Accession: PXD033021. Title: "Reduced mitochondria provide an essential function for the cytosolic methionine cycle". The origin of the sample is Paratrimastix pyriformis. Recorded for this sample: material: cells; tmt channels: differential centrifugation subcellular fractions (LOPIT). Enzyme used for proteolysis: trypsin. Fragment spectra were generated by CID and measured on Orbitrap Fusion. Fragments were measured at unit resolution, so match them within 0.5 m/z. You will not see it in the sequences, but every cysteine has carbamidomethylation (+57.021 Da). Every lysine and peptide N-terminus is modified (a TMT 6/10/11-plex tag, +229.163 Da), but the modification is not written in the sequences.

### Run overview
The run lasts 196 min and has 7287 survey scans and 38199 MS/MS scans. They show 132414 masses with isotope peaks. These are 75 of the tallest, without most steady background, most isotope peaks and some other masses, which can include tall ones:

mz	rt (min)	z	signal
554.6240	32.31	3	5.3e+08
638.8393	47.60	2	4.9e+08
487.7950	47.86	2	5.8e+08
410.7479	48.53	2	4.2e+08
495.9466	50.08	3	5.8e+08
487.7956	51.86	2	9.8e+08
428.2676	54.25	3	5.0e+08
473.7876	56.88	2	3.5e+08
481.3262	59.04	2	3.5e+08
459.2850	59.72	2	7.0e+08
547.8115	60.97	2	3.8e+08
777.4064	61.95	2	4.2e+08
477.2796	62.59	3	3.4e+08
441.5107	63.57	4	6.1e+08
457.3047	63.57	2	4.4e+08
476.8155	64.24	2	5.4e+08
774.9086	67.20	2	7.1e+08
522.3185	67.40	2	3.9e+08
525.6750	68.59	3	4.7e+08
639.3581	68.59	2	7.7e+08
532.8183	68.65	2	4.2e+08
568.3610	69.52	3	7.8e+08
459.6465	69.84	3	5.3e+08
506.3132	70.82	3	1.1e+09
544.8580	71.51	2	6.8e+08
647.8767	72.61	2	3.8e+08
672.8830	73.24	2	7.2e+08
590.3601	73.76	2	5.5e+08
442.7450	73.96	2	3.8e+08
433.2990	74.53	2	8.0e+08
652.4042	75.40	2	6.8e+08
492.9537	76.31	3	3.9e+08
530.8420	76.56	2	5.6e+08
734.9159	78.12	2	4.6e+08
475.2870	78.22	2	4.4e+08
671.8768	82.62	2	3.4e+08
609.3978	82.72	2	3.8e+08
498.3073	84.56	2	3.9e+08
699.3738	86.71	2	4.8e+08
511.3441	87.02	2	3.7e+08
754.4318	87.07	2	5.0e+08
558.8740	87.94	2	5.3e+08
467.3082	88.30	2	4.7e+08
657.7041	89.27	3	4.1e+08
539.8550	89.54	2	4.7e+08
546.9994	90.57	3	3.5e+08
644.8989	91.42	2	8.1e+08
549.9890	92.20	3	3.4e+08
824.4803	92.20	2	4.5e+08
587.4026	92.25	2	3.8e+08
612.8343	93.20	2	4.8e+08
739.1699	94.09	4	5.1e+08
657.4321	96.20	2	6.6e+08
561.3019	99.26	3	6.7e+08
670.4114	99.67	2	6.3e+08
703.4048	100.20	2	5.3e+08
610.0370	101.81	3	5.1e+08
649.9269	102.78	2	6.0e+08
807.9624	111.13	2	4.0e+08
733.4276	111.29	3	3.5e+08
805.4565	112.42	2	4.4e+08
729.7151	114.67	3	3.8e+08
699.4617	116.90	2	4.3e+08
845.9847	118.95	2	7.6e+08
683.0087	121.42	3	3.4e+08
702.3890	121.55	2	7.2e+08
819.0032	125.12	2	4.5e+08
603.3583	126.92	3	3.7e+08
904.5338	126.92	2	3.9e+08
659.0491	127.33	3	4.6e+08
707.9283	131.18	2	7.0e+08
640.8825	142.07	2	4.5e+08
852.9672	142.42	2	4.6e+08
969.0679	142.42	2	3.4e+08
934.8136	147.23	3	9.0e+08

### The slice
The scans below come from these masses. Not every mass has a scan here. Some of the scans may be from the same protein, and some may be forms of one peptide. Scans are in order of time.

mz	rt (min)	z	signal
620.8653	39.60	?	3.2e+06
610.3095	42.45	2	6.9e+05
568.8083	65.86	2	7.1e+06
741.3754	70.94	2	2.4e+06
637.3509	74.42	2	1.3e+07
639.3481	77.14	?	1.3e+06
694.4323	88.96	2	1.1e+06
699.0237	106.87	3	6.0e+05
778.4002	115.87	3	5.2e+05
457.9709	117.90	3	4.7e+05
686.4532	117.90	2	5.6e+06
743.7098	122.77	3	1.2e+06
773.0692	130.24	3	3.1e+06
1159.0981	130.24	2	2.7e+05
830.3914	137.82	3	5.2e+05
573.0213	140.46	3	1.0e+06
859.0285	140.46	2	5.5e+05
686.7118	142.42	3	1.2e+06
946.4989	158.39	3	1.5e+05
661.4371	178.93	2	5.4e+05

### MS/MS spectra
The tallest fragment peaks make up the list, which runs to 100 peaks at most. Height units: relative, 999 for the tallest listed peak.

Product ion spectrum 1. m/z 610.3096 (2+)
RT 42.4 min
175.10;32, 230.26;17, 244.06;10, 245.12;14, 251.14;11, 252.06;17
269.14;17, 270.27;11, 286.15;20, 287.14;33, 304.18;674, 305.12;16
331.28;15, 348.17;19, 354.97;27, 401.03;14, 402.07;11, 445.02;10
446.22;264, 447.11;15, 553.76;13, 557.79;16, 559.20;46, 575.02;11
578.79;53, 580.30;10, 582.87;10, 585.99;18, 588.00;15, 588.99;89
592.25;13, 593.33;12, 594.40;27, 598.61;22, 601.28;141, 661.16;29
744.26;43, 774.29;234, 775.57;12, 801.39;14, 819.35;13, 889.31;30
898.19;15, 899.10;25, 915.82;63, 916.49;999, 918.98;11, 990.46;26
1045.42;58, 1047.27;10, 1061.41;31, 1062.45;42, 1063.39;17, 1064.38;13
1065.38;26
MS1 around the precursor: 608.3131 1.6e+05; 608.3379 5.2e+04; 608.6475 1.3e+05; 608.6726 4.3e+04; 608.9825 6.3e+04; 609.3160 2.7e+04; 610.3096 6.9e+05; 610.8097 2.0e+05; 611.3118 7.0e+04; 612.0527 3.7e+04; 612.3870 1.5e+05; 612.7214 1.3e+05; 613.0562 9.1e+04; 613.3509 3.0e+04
Call: TDLGQGDER (confident, 99%)
Source protein: asparaginase (PAPYR_932, A0ABQ8UUV0)
Labelled peaks: 175.10 (y1), 304.18 (y2), 661.16 (y6), 774.29 (y7), 889.31 (y8), 446.22 (b2), 559.20 (b3), 744.26 (b5), 916.49 (b7), 1045.42 (b8), 287.14 (y2-NH3), 601.28 (precursor-H2O++), 447.11 (b2 isotope)

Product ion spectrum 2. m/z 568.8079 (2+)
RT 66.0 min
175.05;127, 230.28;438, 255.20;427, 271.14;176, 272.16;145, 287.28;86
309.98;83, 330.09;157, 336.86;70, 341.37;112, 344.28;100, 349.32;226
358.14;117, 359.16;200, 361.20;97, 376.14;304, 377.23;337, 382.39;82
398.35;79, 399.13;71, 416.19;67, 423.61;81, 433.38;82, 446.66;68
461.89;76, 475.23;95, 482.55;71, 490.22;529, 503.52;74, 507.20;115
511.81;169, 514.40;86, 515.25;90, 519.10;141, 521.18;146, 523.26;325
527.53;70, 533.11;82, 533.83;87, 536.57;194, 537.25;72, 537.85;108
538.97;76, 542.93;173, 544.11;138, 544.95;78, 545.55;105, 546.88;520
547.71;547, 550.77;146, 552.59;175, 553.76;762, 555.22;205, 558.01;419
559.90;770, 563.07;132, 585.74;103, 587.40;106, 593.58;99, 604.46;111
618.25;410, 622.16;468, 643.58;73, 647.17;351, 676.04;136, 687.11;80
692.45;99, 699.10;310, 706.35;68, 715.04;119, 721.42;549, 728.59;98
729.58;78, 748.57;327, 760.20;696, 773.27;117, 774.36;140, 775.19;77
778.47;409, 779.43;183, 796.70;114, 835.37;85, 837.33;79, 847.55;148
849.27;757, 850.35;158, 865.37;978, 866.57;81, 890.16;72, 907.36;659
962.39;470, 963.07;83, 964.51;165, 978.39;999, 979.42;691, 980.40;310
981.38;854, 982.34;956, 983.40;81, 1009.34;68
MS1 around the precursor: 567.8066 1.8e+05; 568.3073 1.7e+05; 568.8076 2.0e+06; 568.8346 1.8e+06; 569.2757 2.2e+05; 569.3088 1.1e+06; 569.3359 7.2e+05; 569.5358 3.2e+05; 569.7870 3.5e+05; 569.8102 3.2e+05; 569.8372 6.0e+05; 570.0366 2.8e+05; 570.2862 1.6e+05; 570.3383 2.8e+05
Call: FLQCSPR (confident, 99%)
Source protein: DNA-directed RNA polymerase I subunit RPA49 (PAPYR_5341, A0ABQ8UHY2)
Labelled peaks: 175.05 (y1), 359.16 (y3), 519.10 (y4), 647.17 (y5), 760.20 (y6), 377.23 (b1), 490.22 (b2), 618.25 (b3), 778.47 (b4), 865.37 (b5), 962.39 (b6), 837.33 (a5), 559.90 (precursor-H2O++), 779.43 (b4 isotope)

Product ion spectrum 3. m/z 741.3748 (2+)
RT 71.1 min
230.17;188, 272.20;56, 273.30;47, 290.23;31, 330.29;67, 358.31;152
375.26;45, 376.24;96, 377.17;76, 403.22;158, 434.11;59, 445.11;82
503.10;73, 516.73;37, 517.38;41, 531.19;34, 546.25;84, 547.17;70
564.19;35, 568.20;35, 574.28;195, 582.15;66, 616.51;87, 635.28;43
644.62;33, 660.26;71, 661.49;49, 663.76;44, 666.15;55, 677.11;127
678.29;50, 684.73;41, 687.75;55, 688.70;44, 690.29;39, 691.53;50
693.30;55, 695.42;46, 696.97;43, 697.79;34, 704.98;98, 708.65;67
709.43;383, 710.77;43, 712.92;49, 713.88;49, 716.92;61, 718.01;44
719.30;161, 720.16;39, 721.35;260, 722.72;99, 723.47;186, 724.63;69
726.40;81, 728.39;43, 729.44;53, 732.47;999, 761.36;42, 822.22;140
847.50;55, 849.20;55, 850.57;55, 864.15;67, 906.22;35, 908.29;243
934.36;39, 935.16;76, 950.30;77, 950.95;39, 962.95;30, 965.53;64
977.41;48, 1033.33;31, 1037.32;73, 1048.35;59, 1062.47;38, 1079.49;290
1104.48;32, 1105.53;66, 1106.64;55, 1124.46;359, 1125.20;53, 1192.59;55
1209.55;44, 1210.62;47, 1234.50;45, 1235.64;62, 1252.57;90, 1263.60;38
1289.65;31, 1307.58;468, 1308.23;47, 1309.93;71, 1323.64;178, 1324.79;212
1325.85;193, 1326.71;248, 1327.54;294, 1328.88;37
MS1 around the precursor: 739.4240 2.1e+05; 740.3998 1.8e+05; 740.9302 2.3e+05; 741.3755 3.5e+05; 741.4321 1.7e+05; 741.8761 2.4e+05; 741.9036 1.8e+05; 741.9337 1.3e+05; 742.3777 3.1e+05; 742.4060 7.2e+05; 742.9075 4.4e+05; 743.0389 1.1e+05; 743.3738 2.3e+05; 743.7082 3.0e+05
Call: QSEFTQELDR (confident, 99%)
Source protein: DNA-directed RNA polymerase I subunit RPA49 (PAPYR_5341, A0ABQ8UHY2)
Labelled peaks: 290.23 (y2), 403.22 (y3), 660.26 (y5), 761.36 (y6), 908.29 (y7), 1124.46 (y9), 358.31 (b1), 445.11 (b2), 574.28 (b3), 721.35 (b4), 1079.49 (b7), 1192.59 (b8), 1307.58 (b9), 272.20 (y2-H2O), 1062.47 (b7-NH3), 1289.65 (b9-H2O), 330.29 (a1), 546.25 (a3), 693.30 (a4), 732.47 (precursor-H2O++)

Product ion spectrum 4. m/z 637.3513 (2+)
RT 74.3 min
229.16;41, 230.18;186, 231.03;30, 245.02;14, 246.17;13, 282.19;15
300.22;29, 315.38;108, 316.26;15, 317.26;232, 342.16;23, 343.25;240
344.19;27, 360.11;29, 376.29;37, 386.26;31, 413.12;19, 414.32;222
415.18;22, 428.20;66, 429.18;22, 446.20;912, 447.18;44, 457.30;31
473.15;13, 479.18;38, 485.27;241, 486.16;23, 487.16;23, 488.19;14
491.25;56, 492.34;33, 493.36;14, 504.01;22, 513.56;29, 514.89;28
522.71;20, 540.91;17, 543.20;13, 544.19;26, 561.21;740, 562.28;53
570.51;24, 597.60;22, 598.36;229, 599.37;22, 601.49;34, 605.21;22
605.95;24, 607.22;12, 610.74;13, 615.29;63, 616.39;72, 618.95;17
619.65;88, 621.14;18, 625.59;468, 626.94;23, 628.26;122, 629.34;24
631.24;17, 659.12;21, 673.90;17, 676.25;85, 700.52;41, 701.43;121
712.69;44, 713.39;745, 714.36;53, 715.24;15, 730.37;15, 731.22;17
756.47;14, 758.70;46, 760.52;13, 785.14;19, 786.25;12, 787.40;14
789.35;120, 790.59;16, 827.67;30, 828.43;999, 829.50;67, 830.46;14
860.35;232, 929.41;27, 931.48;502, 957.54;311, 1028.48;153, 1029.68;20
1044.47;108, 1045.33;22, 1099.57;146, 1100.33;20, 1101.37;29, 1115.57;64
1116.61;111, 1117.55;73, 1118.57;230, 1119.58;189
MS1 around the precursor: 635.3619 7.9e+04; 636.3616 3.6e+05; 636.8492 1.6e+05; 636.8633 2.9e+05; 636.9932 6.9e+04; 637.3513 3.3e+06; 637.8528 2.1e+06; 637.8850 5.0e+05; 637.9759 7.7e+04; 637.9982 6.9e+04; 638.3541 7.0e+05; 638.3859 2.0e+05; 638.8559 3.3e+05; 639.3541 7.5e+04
Call: LAAIDDEAAR (confident, 99%)
Source protein: DNA-directed RNA polymerase I subunit RPA49 (PAPYR_5341, A0ABQ8UHY2)
Labelled peaks: 317.26 (y3), 446.20 (y4), 561.21 (y5), 676.25 (y6), 789.35 (y7), 860.35 (y8), 931.48 (y9), 343.25 (b1), 414.32 (b2), 485.27 (b3), 598.36 (b4), 713.39 (b5), 828.43 (b6), 957.54 (b7), 1028.48 (b8), 1099.57 (b9), 229.16 (y2-NH3), 300.22 (y3-NH3), 428.20 (y4-H2O), 544.19 (y5-NH3), 386.26 (a2), 457.30 (a3), 628.26 (precursor-H2O++), 415.18 (b2 isotope), 447.18 (y4 isotope), 486.16 (b3 isotope), 562.28 (y5 isotope), 599.37 (b4 isotope), 714.36 (b5 isotope), 829.50 (b6 isotope), 1029.68 (b8 isotope)

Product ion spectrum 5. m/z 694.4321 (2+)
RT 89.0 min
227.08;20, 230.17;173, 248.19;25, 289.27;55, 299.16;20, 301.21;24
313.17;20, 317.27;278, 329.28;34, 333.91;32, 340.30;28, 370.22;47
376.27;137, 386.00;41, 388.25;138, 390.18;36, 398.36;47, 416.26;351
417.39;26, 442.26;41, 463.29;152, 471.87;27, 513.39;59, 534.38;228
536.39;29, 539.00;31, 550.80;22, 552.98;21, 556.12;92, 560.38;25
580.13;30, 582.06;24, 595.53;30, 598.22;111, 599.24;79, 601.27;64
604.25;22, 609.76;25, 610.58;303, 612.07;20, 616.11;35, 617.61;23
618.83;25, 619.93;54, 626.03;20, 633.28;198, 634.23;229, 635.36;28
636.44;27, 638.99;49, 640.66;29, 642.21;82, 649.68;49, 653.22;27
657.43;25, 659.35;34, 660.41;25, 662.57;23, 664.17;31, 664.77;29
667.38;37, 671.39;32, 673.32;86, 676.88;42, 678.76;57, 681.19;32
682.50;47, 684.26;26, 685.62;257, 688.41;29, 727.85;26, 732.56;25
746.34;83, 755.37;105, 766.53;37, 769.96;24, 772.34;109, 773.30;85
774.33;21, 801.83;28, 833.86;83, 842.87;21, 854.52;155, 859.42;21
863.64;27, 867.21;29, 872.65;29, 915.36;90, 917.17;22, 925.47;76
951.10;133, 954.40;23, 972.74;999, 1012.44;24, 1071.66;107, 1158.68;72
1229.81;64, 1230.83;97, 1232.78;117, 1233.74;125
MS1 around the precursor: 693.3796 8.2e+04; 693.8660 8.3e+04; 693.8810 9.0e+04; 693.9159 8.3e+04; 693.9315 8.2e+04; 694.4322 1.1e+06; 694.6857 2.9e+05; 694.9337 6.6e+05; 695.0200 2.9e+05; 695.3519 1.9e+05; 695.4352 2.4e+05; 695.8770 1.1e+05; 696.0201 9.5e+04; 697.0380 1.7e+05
Call: SVPELVASK (confident, 99%)
Source protein: DNA-directed RNA polymerase I subunit RPA49 (PAPYR_5341, A0ABQ8UHY2)
Labelled peaks: 376.27 (y1), 463.29 (y2), 534.38 (y3), 633.28 (y4), 972.74 (y7), 1071.66 (y8), 317.27 (b1), 416.26 (b2), 513.39 (b3), 755.37 (b5), 854.52 (b6), 925.47 (b7), 289.27 (a1), 388.25 (a2), 685.62 (precursor-H2O++), 417.39 (b2 isotope)

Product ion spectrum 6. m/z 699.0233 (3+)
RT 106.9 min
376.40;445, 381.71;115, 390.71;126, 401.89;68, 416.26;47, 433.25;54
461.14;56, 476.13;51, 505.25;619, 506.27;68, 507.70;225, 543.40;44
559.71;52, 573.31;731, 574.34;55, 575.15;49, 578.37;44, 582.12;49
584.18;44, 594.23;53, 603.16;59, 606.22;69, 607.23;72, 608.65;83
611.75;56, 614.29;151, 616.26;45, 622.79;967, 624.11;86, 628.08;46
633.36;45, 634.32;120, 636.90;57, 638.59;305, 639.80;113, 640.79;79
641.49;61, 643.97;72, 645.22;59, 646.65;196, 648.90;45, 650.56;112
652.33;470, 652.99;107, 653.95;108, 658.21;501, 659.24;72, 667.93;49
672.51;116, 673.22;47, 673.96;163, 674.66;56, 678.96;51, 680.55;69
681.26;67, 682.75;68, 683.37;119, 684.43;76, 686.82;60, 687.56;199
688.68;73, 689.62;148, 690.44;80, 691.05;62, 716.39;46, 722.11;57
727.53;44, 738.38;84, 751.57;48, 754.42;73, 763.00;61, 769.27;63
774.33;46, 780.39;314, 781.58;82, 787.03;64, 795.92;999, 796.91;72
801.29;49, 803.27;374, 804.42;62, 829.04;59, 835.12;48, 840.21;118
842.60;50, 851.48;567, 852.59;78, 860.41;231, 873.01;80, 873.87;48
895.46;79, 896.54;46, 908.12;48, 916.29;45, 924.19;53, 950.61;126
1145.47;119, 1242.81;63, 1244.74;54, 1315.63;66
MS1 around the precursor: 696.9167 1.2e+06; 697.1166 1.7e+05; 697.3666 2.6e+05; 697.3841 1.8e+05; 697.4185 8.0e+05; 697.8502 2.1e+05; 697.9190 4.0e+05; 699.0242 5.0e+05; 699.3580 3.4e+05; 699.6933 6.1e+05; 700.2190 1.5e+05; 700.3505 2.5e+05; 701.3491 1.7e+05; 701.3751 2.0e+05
Call: CAPMNPNMVAQFEK (confident, 99%)
Source protein: ATPase AAA-type core domain-containing protein (PAPYR_6454, A0ABQ8UF68)
Labelled peaks: 376.40 (y1), 505.25 (y2), 652.33 (y3), 780.39 (y4), 390.71 (y4++), 851.48 (y5), 950.61 (y6), 646.65 (y9++), 461.14 (b2), 803.27 (b5), 507.70 (b7++), 1145.47 (b8), 573.31 (b8++), 622.79 (b9++), 1315.63 (b10), 658.21 (b10++), 795.92 (b12++), 860.41 (b13++), 634.32 (y3-H2O), 433.25 (a2), 506.27 (y2 isotope), 781.58 (y4 isotope), 804.42 (b5 isotope), 852.59 (y5 isotope)

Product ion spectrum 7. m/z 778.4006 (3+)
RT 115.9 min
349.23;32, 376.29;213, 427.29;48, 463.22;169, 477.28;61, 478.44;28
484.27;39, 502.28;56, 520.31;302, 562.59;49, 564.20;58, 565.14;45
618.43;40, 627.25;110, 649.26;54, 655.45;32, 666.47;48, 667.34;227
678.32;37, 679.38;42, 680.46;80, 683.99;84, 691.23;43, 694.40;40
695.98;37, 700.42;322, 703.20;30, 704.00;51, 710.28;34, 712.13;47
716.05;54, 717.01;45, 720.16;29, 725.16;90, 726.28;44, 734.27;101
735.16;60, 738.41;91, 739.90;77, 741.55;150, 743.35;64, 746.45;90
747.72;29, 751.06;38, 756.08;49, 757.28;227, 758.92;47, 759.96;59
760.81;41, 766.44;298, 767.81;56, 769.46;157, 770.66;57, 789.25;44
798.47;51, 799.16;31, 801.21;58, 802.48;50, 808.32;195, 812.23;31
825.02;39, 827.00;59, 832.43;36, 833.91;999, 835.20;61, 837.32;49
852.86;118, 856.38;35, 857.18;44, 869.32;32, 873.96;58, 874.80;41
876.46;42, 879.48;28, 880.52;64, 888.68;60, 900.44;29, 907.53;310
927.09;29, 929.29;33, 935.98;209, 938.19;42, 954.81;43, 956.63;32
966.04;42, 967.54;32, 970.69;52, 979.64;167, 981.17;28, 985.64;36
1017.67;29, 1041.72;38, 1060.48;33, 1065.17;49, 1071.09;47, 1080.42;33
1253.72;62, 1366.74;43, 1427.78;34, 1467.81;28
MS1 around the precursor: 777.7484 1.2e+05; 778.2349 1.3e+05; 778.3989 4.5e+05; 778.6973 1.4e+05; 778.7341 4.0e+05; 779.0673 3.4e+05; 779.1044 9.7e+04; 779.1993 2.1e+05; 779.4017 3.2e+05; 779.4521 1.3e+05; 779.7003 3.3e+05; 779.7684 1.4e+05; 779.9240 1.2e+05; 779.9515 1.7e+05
Call: M[Oxidation]NFAQTDAELTQAFGSK (confident, 99%)
Source protein: DNA-directed RNA polymerase I subunit RPA49 (PAPYR_5341, A0ABQ8UHY2)
Labelled peaks: 376.29 (y1), 520.31 (y3), 667.34 (y4), 738.41 (y5), 967.54 (y7), 837.32 (b5), 627.25 (b9++), 1366.74 (b10), 683.99 (b10++), 1467.81 (b11), 734.27 (b11++), 833.91 (b13++), 907.53 (b14++), 935.98 (b15++), 979.64 (b16++), 502.28 (y3-H2O), 349.23 (a1), 463.22 (y2 or a2)

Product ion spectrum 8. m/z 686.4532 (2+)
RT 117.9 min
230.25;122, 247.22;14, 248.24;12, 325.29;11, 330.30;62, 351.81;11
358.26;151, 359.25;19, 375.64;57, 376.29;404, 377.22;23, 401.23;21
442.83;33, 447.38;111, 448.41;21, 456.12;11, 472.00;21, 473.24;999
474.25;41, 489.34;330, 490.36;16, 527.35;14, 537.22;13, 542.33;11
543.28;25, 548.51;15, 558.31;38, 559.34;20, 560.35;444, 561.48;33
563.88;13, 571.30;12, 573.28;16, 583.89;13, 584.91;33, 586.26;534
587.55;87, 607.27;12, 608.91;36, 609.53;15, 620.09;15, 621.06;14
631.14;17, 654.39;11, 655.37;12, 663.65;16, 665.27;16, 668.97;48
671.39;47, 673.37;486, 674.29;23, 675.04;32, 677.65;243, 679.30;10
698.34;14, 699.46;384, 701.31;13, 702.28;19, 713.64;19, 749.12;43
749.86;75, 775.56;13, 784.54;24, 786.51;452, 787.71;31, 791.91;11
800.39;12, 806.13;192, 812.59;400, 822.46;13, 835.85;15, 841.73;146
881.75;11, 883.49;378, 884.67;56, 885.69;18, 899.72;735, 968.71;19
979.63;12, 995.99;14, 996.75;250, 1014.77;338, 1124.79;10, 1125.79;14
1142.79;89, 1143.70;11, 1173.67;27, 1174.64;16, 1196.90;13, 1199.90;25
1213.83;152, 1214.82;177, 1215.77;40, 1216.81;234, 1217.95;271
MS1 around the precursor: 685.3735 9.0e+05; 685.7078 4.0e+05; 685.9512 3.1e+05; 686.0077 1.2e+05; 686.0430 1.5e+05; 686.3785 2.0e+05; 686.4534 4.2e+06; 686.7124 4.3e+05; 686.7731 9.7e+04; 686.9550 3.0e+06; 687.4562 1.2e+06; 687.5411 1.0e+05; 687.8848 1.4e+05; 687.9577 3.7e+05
Call: QDIILALK (confident, 99%)
Source protein: Nuclear RNA export factor (PAPYR_4148, A0ABQ8UQD8)
Labelled peaks: 376.29 (y1), 489.34 (y2), 560.35 (y3), 673.37 (y4), 786.51 (y5), 899.72 (y6), 1014.77 (y7), 358.26 (b1), 473.24 (b2), 586.26 (b3), 699.46 (b4), 812.59 (b5), 883.49 (b6), 543.28 (y3-NH3), 330.30 (a1), 558.31 (a3), 671.39 (a4), 784.54 (a5), 996.75 (b7 or y7-H2O), 677.65 (precursor-H2O++), 377.22 (y1 isotope), 474.25 (b2 isotope), 490.36 (y2 isotope), 561.48 (y3 isotope), 674.29 (y4 isotope), 884.67 (b6 isotope)

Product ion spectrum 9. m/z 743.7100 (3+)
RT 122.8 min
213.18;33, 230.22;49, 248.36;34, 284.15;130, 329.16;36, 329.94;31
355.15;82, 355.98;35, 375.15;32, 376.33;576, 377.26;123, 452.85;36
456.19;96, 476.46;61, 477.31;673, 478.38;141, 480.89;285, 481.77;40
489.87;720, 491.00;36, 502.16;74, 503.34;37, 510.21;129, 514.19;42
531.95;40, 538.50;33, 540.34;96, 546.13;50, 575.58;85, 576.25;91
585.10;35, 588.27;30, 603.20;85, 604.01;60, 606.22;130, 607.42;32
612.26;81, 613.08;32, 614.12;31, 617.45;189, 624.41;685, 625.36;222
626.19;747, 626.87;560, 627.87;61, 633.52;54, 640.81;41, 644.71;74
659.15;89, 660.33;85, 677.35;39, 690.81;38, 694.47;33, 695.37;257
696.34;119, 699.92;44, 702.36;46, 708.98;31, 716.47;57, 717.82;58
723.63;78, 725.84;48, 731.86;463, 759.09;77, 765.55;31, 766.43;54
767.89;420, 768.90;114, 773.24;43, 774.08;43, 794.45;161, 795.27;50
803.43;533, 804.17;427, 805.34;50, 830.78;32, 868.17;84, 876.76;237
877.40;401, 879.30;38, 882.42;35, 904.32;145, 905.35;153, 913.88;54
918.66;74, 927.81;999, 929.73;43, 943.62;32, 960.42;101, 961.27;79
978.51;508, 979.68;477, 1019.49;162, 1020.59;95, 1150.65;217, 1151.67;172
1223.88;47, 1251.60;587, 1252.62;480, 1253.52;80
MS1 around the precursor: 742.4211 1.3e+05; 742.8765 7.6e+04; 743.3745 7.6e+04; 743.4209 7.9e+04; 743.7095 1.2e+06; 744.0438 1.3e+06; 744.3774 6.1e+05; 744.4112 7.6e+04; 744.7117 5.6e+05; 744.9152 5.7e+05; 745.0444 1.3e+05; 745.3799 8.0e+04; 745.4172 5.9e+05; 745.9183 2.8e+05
Call: VGCIGGMDMTPDAAFTK (confident, 99%)
Source protein: asparaginase (PAPYR_932, A0ABQ8UUV0)
Labelled peaks: 376.33 (y1), 477.31 (y2), 624.41 (y3), 695.37 (y4), 766.43 (y5), 978.51 (y7), 489.87 (y7++), 540.34 (y8++), 606.22 (y9++), 329.16 (b1), 716.47 (b5), 904.32 (b7), 1019.49 (b8), 510.21 (b8++), 1150.65 (b9), 576.25 (b9++), 1251.60 (b10), 626.19 (b10++), 767.89 (b13++), 803.43 (b14++), 877.40 (b15++), 927.81 (b16++), 617.45 (b10-H2O++), 794.45 (b14-H2O++), 868.17 (b15-H2O++), 377.26 (y1 isotope), 478.38 (y2 isotope), 625.36 (y3 isotope), 696.34 (y4 isotope), 1020.59 (b8 isotope), 1151.67 (b9 isotope), 1252.62 (b10 isotope)

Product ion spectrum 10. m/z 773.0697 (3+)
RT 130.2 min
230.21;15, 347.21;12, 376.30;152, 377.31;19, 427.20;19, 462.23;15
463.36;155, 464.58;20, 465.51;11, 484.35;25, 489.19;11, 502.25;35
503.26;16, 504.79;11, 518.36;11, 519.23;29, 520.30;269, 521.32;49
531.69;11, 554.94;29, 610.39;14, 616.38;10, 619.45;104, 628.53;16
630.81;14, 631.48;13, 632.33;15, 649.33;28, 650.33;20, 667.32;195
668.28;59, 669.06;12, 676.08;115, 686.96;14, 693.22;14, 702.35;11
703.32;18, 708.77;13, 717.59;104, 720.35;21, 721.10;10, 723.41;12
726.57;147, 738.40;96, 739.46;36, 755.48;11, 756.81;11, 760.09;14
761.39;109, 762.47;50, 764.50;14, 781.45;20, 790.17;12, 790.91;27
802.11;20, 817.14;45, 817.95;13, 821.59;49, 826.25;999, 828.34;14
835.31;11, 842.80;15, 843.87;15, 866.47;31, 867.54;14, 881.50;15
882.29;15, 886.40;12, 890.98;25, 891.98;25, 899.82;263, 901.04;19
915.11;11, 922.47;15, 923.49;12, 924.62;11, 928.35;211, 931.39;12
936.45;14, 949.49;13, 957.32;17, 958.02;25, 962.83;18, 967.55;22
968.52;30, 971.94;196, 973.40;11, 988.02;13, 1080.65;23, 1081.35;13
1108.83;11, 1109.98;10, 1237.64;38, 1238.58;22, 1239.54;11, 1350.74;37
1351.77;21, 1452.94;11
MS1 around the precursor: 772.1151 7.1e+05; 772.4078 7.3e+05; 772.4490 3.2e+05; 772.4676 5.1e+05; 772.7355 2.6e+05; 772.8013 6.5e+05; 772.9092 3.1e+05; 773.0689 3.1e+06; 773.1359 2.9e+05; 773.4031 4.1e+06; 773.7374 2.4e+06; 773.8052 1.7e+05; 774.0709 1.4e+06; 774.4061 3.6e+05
Compared with scan 7, the neutral mass is about 15.99 Da lighter. Shared peaks include scan 7's y1, y3, y4, y5 and y7. Shifted by that mass, divided by the ion's charge: that scan's b5 to 821.59, b9++ to 619.45, b10 to 1350.74, b10++ to 676.08, b11++ to 726.57.
Call: MNFAQTDAELTQAFGSK (confident, 99%)
Source protein: DNA-directed RNA polymerase I subunit RPA49 (PAPYR_5341, A0ABQ8UHY2)
Labelled peaks: 376.30 (y1), 463.36 (y2), 520.30 (y3), 667.32 (y4), 738.40 (y5), 866.47 (y6), 967.55 (y7), 484.35 (y7++), 1080.65 (y8), 821.59 (b5), 554.94 (b8++), 1237.64 (b9), 619.45 (b9++), 1350.74 (b10), 676.08 (b10++), 726.57 (b11++), 826.25 (b13++), 899.82 (b14++), 928.35 (b15++), 971.94 (b16++), 502.25 (y3-H2O), 649.33 (y4-H2O), 720.35 (y5-H2O), 717.59 (b11-H2O++), 817.14 (b13-H2O++), 377.31 (y1 isotope), 503.26 (y3-H2O isotope), 521.32 (y3 isotope), 668.28 (y4 isotope), 739.46 (y5 isotope), 867.54 (y6 isotope), 1238.58 (b9 isotope), 1351.77 (b10 isotope)

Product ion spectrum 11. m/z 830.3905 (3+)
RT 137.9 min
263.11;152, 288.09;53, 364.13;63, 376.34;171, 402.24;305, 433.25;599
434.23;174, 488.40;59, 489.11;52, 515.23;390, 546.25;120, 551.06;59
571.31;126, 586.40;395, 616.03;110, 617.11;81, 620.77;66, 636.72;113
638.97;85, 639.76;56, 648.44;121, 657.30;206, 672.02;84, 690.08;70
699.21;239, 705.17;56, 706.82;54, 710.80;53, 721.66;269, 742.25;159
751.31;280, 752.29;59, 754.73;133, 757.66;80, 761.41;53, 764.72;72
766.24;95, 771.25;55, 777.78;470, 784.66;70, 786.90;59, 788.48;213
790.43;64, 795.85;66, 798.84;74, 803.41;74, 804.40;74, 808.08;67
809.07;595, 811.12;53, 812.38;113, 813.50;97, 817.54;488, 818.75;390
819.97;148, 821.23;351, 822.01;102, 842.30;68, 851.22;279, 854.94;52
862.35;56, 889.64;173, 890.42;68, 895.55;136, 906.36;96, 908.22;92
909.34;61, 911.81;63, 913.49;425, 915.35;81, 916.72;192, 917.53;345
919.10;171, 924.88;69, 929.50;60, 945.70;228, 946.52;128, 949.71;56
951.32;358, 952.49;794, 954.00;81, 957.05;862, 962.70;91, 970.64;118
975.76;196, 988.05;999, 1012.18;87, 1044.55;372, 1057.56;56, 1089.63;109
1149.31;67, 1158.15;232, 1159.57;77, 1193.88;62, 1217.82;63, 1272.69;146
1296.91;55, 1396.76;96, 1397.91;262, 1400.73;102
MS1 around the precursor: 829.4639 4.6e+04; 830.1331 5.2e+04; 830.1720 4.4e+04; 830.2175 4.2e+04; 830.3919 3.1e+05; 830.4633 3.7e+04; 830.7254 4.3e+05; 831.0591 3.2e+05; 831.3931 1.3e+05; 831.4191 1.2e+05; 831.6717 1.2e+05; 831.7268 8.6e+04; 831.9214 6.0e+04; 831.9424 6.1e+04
Call: CCNCTSFLQTAEMAALNIR (confident, 99%)
Source protein: Nuclear RNA export factor (PAPYR_4148, A0ABQ8UQD8)
Labelled peaks: 288.09 (y2), 402.24 (y3), 515.23 (y4), 586.40 (y5), 657.30 (y6), 788.48 (y7), 917.53 (y8), 1089.63 (y10), 913.49 (y16++), 970.64 (y17++), 1159.57 (b7), 1400.73 (b9), 751.31 (b10++), 786.90 (b11++), 851.22 (b12++), 952.49 (b14++), 988.05 (b15++), 1044.55 (b16++), 1158.15 (b18++), 777.78 (b11-H2O++)

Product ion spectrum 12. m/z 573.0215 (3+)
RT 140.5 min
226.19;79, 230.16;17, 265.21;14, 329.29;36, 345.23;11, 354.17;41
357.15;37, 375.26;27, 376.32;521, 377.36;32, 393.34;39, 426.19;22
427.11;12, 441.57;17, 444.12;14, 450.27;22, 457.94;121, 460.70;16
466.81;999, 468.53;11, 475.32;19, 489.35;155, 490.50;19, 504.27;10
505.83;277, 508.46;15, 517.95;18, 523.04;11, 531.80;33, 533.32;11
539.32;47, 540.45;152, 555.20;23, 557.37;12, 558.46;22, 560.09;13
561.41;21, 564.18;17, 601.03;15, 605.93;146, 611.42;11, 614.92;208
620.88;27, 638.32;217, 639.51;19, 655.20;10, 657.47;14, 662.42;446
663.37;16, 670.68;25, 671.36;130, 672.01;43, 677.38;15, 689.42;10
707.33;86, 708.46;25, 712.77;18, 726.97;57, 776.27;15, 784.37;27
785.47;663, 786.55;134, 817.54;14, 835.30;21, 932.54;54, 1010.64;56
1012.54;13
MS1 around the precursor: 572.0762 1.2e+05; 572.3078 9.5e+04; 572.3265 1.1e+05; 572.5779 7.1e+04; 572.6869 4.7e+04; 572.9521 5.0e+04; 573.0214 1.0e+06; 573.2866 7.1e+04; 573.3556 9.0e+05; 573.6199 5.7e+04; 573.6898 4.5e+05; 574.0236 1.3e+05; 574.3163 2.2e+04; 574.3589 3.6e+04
Call: VPLVFPQMSLK (confident, 99%)
Source protein: DNA-directed RNA polymerase I subunit RPA49 (PAPYR_5341, A0ABQ8UHY2)
Labelled peaks: 376.32 (y1), 489.35 (y2), 707.33 (y4), 354.17 (y4++), 835.30 (y5), 932.54 (y6), 466.81 (y6++), 540.45 (y7++), 329.29 (b1), 426.19 (b2), 539.32 (b3), 638.32 (b4), 785.47 (b5), 393.34 (b5++), 1010.64 (b7), 505.83 (b7++), 614.92 (b9++), 671.36 (b10++), 558.46 (y3-H2O), 457.94 (y6-H2O++), 605.93 (b9-H2O++), 662.42 (b10-H2O++), 377.36 (y1 isotope), 490.50 (y2 isotope), 639.51 (b4 isotope), 708.46 (y4 isotope), 786.55 (b5 isotope)

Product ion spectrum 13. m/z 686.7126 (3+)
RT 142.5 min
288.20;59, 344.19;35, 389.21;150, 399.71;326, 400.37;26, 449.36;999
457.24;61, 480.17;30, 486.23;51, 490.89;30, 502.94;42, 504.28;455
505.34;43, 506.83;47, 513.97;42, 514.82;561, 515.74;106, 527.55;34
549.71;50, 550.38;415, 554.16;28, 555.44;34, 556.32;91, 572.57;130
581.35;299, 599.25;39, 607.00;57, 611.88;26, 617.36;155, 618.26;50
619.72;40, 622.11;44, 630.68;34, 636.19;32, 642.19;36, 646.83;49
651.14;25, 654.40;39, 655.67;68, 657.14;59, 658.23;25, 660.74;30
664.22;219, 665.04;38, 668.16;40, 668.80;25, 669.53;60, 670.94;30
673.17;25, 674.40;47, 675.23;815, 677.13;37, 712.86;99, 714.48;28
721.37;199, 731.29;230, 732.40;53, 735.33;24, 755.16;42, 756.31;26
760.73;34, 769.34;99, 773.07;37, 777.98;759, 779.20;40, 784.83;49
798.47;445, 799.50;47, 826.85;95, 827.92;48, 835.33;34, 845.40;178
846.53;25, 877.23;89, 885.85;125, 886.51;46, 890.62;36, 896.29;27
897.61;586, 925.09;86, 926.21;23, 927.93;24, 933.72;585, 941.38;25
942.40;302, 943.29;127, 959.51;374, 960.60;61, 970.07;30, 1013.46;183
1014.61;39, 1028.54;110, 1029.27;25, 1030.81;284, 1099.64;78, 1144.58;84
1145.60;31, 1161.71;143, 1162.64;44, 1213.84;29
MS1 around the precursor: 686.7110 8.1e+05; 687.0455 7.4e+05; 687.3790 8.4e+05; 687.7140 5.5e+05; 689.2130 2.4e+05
Call: NLVELVMANNNIDTLR (confident, 99%)
Source protein: Nuclear RNA export factor (PAPYR_4148, A0ABQ8UQD8)
Labelled peaks: 288.20 (y2), 389.21 (y3), 504.28 (y4), 617.36 (y5), 731.29 (y6), 845.40 (y7), 959.51 (y8), 1161.71 (y10), 581.35 (y10++), 344.19 (b1), 457.24 (b2), 556.32 (b3), 798.47 (b5), 399.71 (b5++), 897.61 (b6), 449.36 (b6++), 1028.54 (b7), 514.82 (b7++), 1099.64 (b8), 550.38 (b8++), 664.22 (b10++), 721.37 (b11++), 777.98 (b12++), 885.85 (b14++), 942.40 (b15++), 486.23 (y4-H2O), 1013.46 (y9-NH3), 1144.58 (y10-NH3), 877.23 (b14-H2O++), 933.72 (b15-H2O++), 712.86 (b11-H2O++ or b11-NH3++), 505.34 (y4 isotope), 618.26 (y5 isotope), 732.40 (y6 isotope), 799.50 (b5 isotope), 846.53 (y7 isotope), 960.60 (y8 isotope), 1014.61 (y9-NH3 isotope), 1145.60 (y10-NH3 isotope), 1162.64 (y10 isotope)

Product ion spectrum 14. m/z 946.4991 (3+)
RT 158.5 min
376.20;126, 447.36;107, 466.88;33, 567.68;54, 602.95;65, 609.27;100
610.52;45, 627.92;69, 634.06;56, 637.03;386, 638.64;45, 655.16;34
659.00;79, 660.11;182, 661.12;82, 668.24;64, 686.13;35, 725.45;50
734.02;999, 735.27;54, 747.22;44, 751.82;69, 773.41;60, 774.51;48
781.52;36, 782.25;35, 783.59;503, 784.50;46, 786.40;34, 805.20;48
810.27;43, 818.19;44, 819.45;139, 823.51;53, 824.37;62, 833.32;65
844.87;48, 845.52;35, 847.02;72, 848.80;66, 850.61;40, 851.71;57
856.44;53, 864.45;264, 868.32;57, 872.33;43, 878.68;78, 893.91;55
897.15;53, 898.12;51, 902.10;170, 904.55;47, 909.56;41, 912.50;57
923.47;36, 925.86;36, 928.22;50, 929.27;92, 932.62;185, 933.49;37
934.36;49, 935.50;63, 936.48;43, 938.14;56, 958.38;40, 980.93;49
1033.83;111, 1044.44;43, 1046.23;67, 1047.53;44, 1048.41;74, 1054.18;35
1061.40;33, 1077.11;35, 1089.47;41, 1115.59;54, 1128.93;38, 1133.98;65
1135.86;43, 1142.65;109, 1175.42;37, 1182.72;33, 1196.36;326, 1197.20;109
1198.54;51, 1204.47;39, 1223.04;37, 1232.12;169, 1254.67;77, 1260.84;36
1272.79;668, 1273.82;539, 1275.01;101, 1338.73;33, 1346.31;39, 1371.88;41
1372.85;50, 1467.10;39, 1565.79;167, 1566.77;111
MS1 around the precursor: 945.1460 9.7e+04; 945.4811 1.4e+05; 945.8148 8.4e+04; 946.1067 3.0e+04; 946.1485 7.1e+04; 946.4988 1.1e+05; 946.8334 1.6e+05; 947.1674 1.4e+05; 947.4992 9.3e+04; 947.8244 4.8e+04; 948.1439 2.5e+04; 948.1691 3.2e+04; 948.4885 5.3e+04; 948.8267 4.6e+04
Call: EYSPLLDSSNMVPTDWLNVAK (confident, 99%)
Source protein: asparaginase (PAPYR_932, A0ABQ8UUV0)
Labelled peaks: 376.20 (y1), 447.36 (y2), 773.41 (y5), 1272.79 (y9), 637.03 (y9++), 1371.88 (y10), 609.27 (b3), 819.45 (b5), 932.62 (b6), 1047.53 (b7), 734.02 (b11++), 1565.79 (b12), 783.59 (b12++), 1196.36 (b19++), 1254.67 (y9-H2O), 933.49 (b6 isotope), 1273.82 (y9 isotope), 1566.77 (b12 isotope)

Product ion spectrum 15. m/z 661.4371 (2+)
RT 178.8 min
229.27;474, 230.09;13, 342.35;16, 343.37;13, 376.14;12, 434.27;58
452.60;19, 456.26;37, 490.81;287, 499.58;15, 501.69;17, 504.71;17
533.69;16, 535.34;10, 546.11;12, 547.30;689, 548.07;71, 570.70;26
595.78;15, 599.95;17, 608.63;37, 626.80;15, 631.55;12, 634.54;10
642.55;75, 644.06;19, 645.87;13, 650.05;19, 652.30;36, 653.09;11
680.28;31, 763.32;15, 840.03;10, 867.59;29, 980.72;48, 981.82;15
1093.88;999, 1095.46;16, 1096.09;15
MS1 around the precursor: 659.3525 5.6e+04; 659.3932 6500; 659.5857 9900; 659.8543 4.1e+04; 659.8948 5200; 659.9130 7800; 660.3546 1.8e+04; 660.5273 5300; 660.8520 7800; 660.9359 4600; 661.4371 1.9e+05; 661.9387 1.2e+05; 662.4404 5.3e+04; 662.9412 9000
Call: IISVPQIIPL (confident, 99%)
Source protein: DNA-directed RNA polymerase I subunit RPA49 (PAPYR_5341, A0ABQ8UHY2)
Labelled peaks: 229.27 (y2), 342.35 (y3), 642.55 (b4), 867.59 (b6), 980.72 (b7), 1093.88 (b8), 490.81 (b7++ or y9++), 981.82 (b7 isotope)

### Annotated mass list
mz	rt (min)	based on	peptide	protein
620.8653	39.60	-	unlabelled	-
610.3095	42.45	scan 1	TDLGQGDER	asparaginase (A0ABQ8UUV0)
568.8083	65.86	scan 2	FLQCSPR	DNA-directed RNA polymerase I subunit RPA49 (A0ABQ8UHY2)
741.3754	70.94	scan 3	QSEFTQELDR	DNA-directed RNA polymerase I subunit RPA49 (A0ABQ8UHY2)
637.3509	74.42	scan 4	LAAIDDEAAR	DNA-directed RNA polymerase I subunit RPA49 (A0ABQ8UHY2)
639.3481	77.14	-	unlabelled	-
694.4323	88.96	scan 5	SVPELVASK	DNA-directed RNA polymerase I subunit RPA49 (A0ABQ8UHY2)
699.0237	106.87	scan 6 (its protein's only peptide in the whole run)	CAPMNPNMVAQFEK	ATPase AAA-type core domain-containing protein (A0ABQ8UF68) (rests on one peptide)
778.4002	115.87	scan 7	M[Oxidation]NFAQTDAELTQAFGSK	DNA-directed RNA polymerase I subunit RPA49 (A0ABQ8UHY2)
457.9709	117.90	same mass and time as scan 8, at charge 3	QDIILALK	Nuclear RNA export factor (A0ABQ8UQD8)
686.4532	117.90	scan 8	QDIILALK	Nuclear RNA export factor (A0ABQ8UQD8)
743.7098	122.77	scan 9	VGCIGGMDMTPDAAFTK	asparaginase (A0ABQ8UUV0)
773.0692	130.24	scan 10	MNFAQTDAELTQAFGSK	DNA-directed RNA polymerase I subunit RPA49 (A0ABQ8UHY2)
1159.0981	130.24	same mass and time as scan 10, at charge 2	MNFAQTDAELTQAFGSK	DNA-directed RNA polymerase I subunit RPA49 (A0ABQ8UHY2)
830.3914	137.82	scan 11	CCNCTSFLQTAEMAALNIR	Nuclear RNA export factor (A0ABQ8UQD8)
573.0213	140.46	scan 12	VPLVFPQMSLK	DNA-directed RNA polymerase I subunit RPA49 (A0ABQ8UHY2)
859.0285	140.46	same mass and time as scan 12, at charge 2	VPLVFPQMSLK	DNA-directed RNA polymerase I subunit RPA49 (A0ABQ8UHY2)
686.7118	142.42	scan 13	NLVELVMANNNIDTLR	Nuclear RNA export factor (A0ABQ8UQD8)
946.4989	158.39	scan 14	EYSPLLDSSNMVPTDWLNVAK	asparaginase (A0ABQ8UUV0)
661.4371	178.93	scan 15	IISVPQIIPL	DNA-directed RNA polymerase I subunit RPA49 (A0ABQ8UHY2)

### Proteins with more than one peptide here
- Scans 1, 9 and 14: 3 peptides of asparaginase (PAPYR_932, A0ABQ8UUV0). These scans cover residues 84-104, 330-346 and 354-362 of its 386 residues.
- Scans 2, 3, 4, 5, 7, 10, 12 and 15: 7 peptides of DNA-directed RNA polymerase I subunit RPA49 (PAPYR_5341, A0ABQ8UHY2). These scans cover residues 97-106, 122-138, 165-183, 251-260, 276-282 and 471-481 of its 484 residues.
- Scans 8, 11 and 13: 3 peptides of Nuclear RNA export factor (PAPYR_4148, A0ABQ8UQD8). These scans cover residues 393-411, 436-451 and 625-632 of its 838 residues.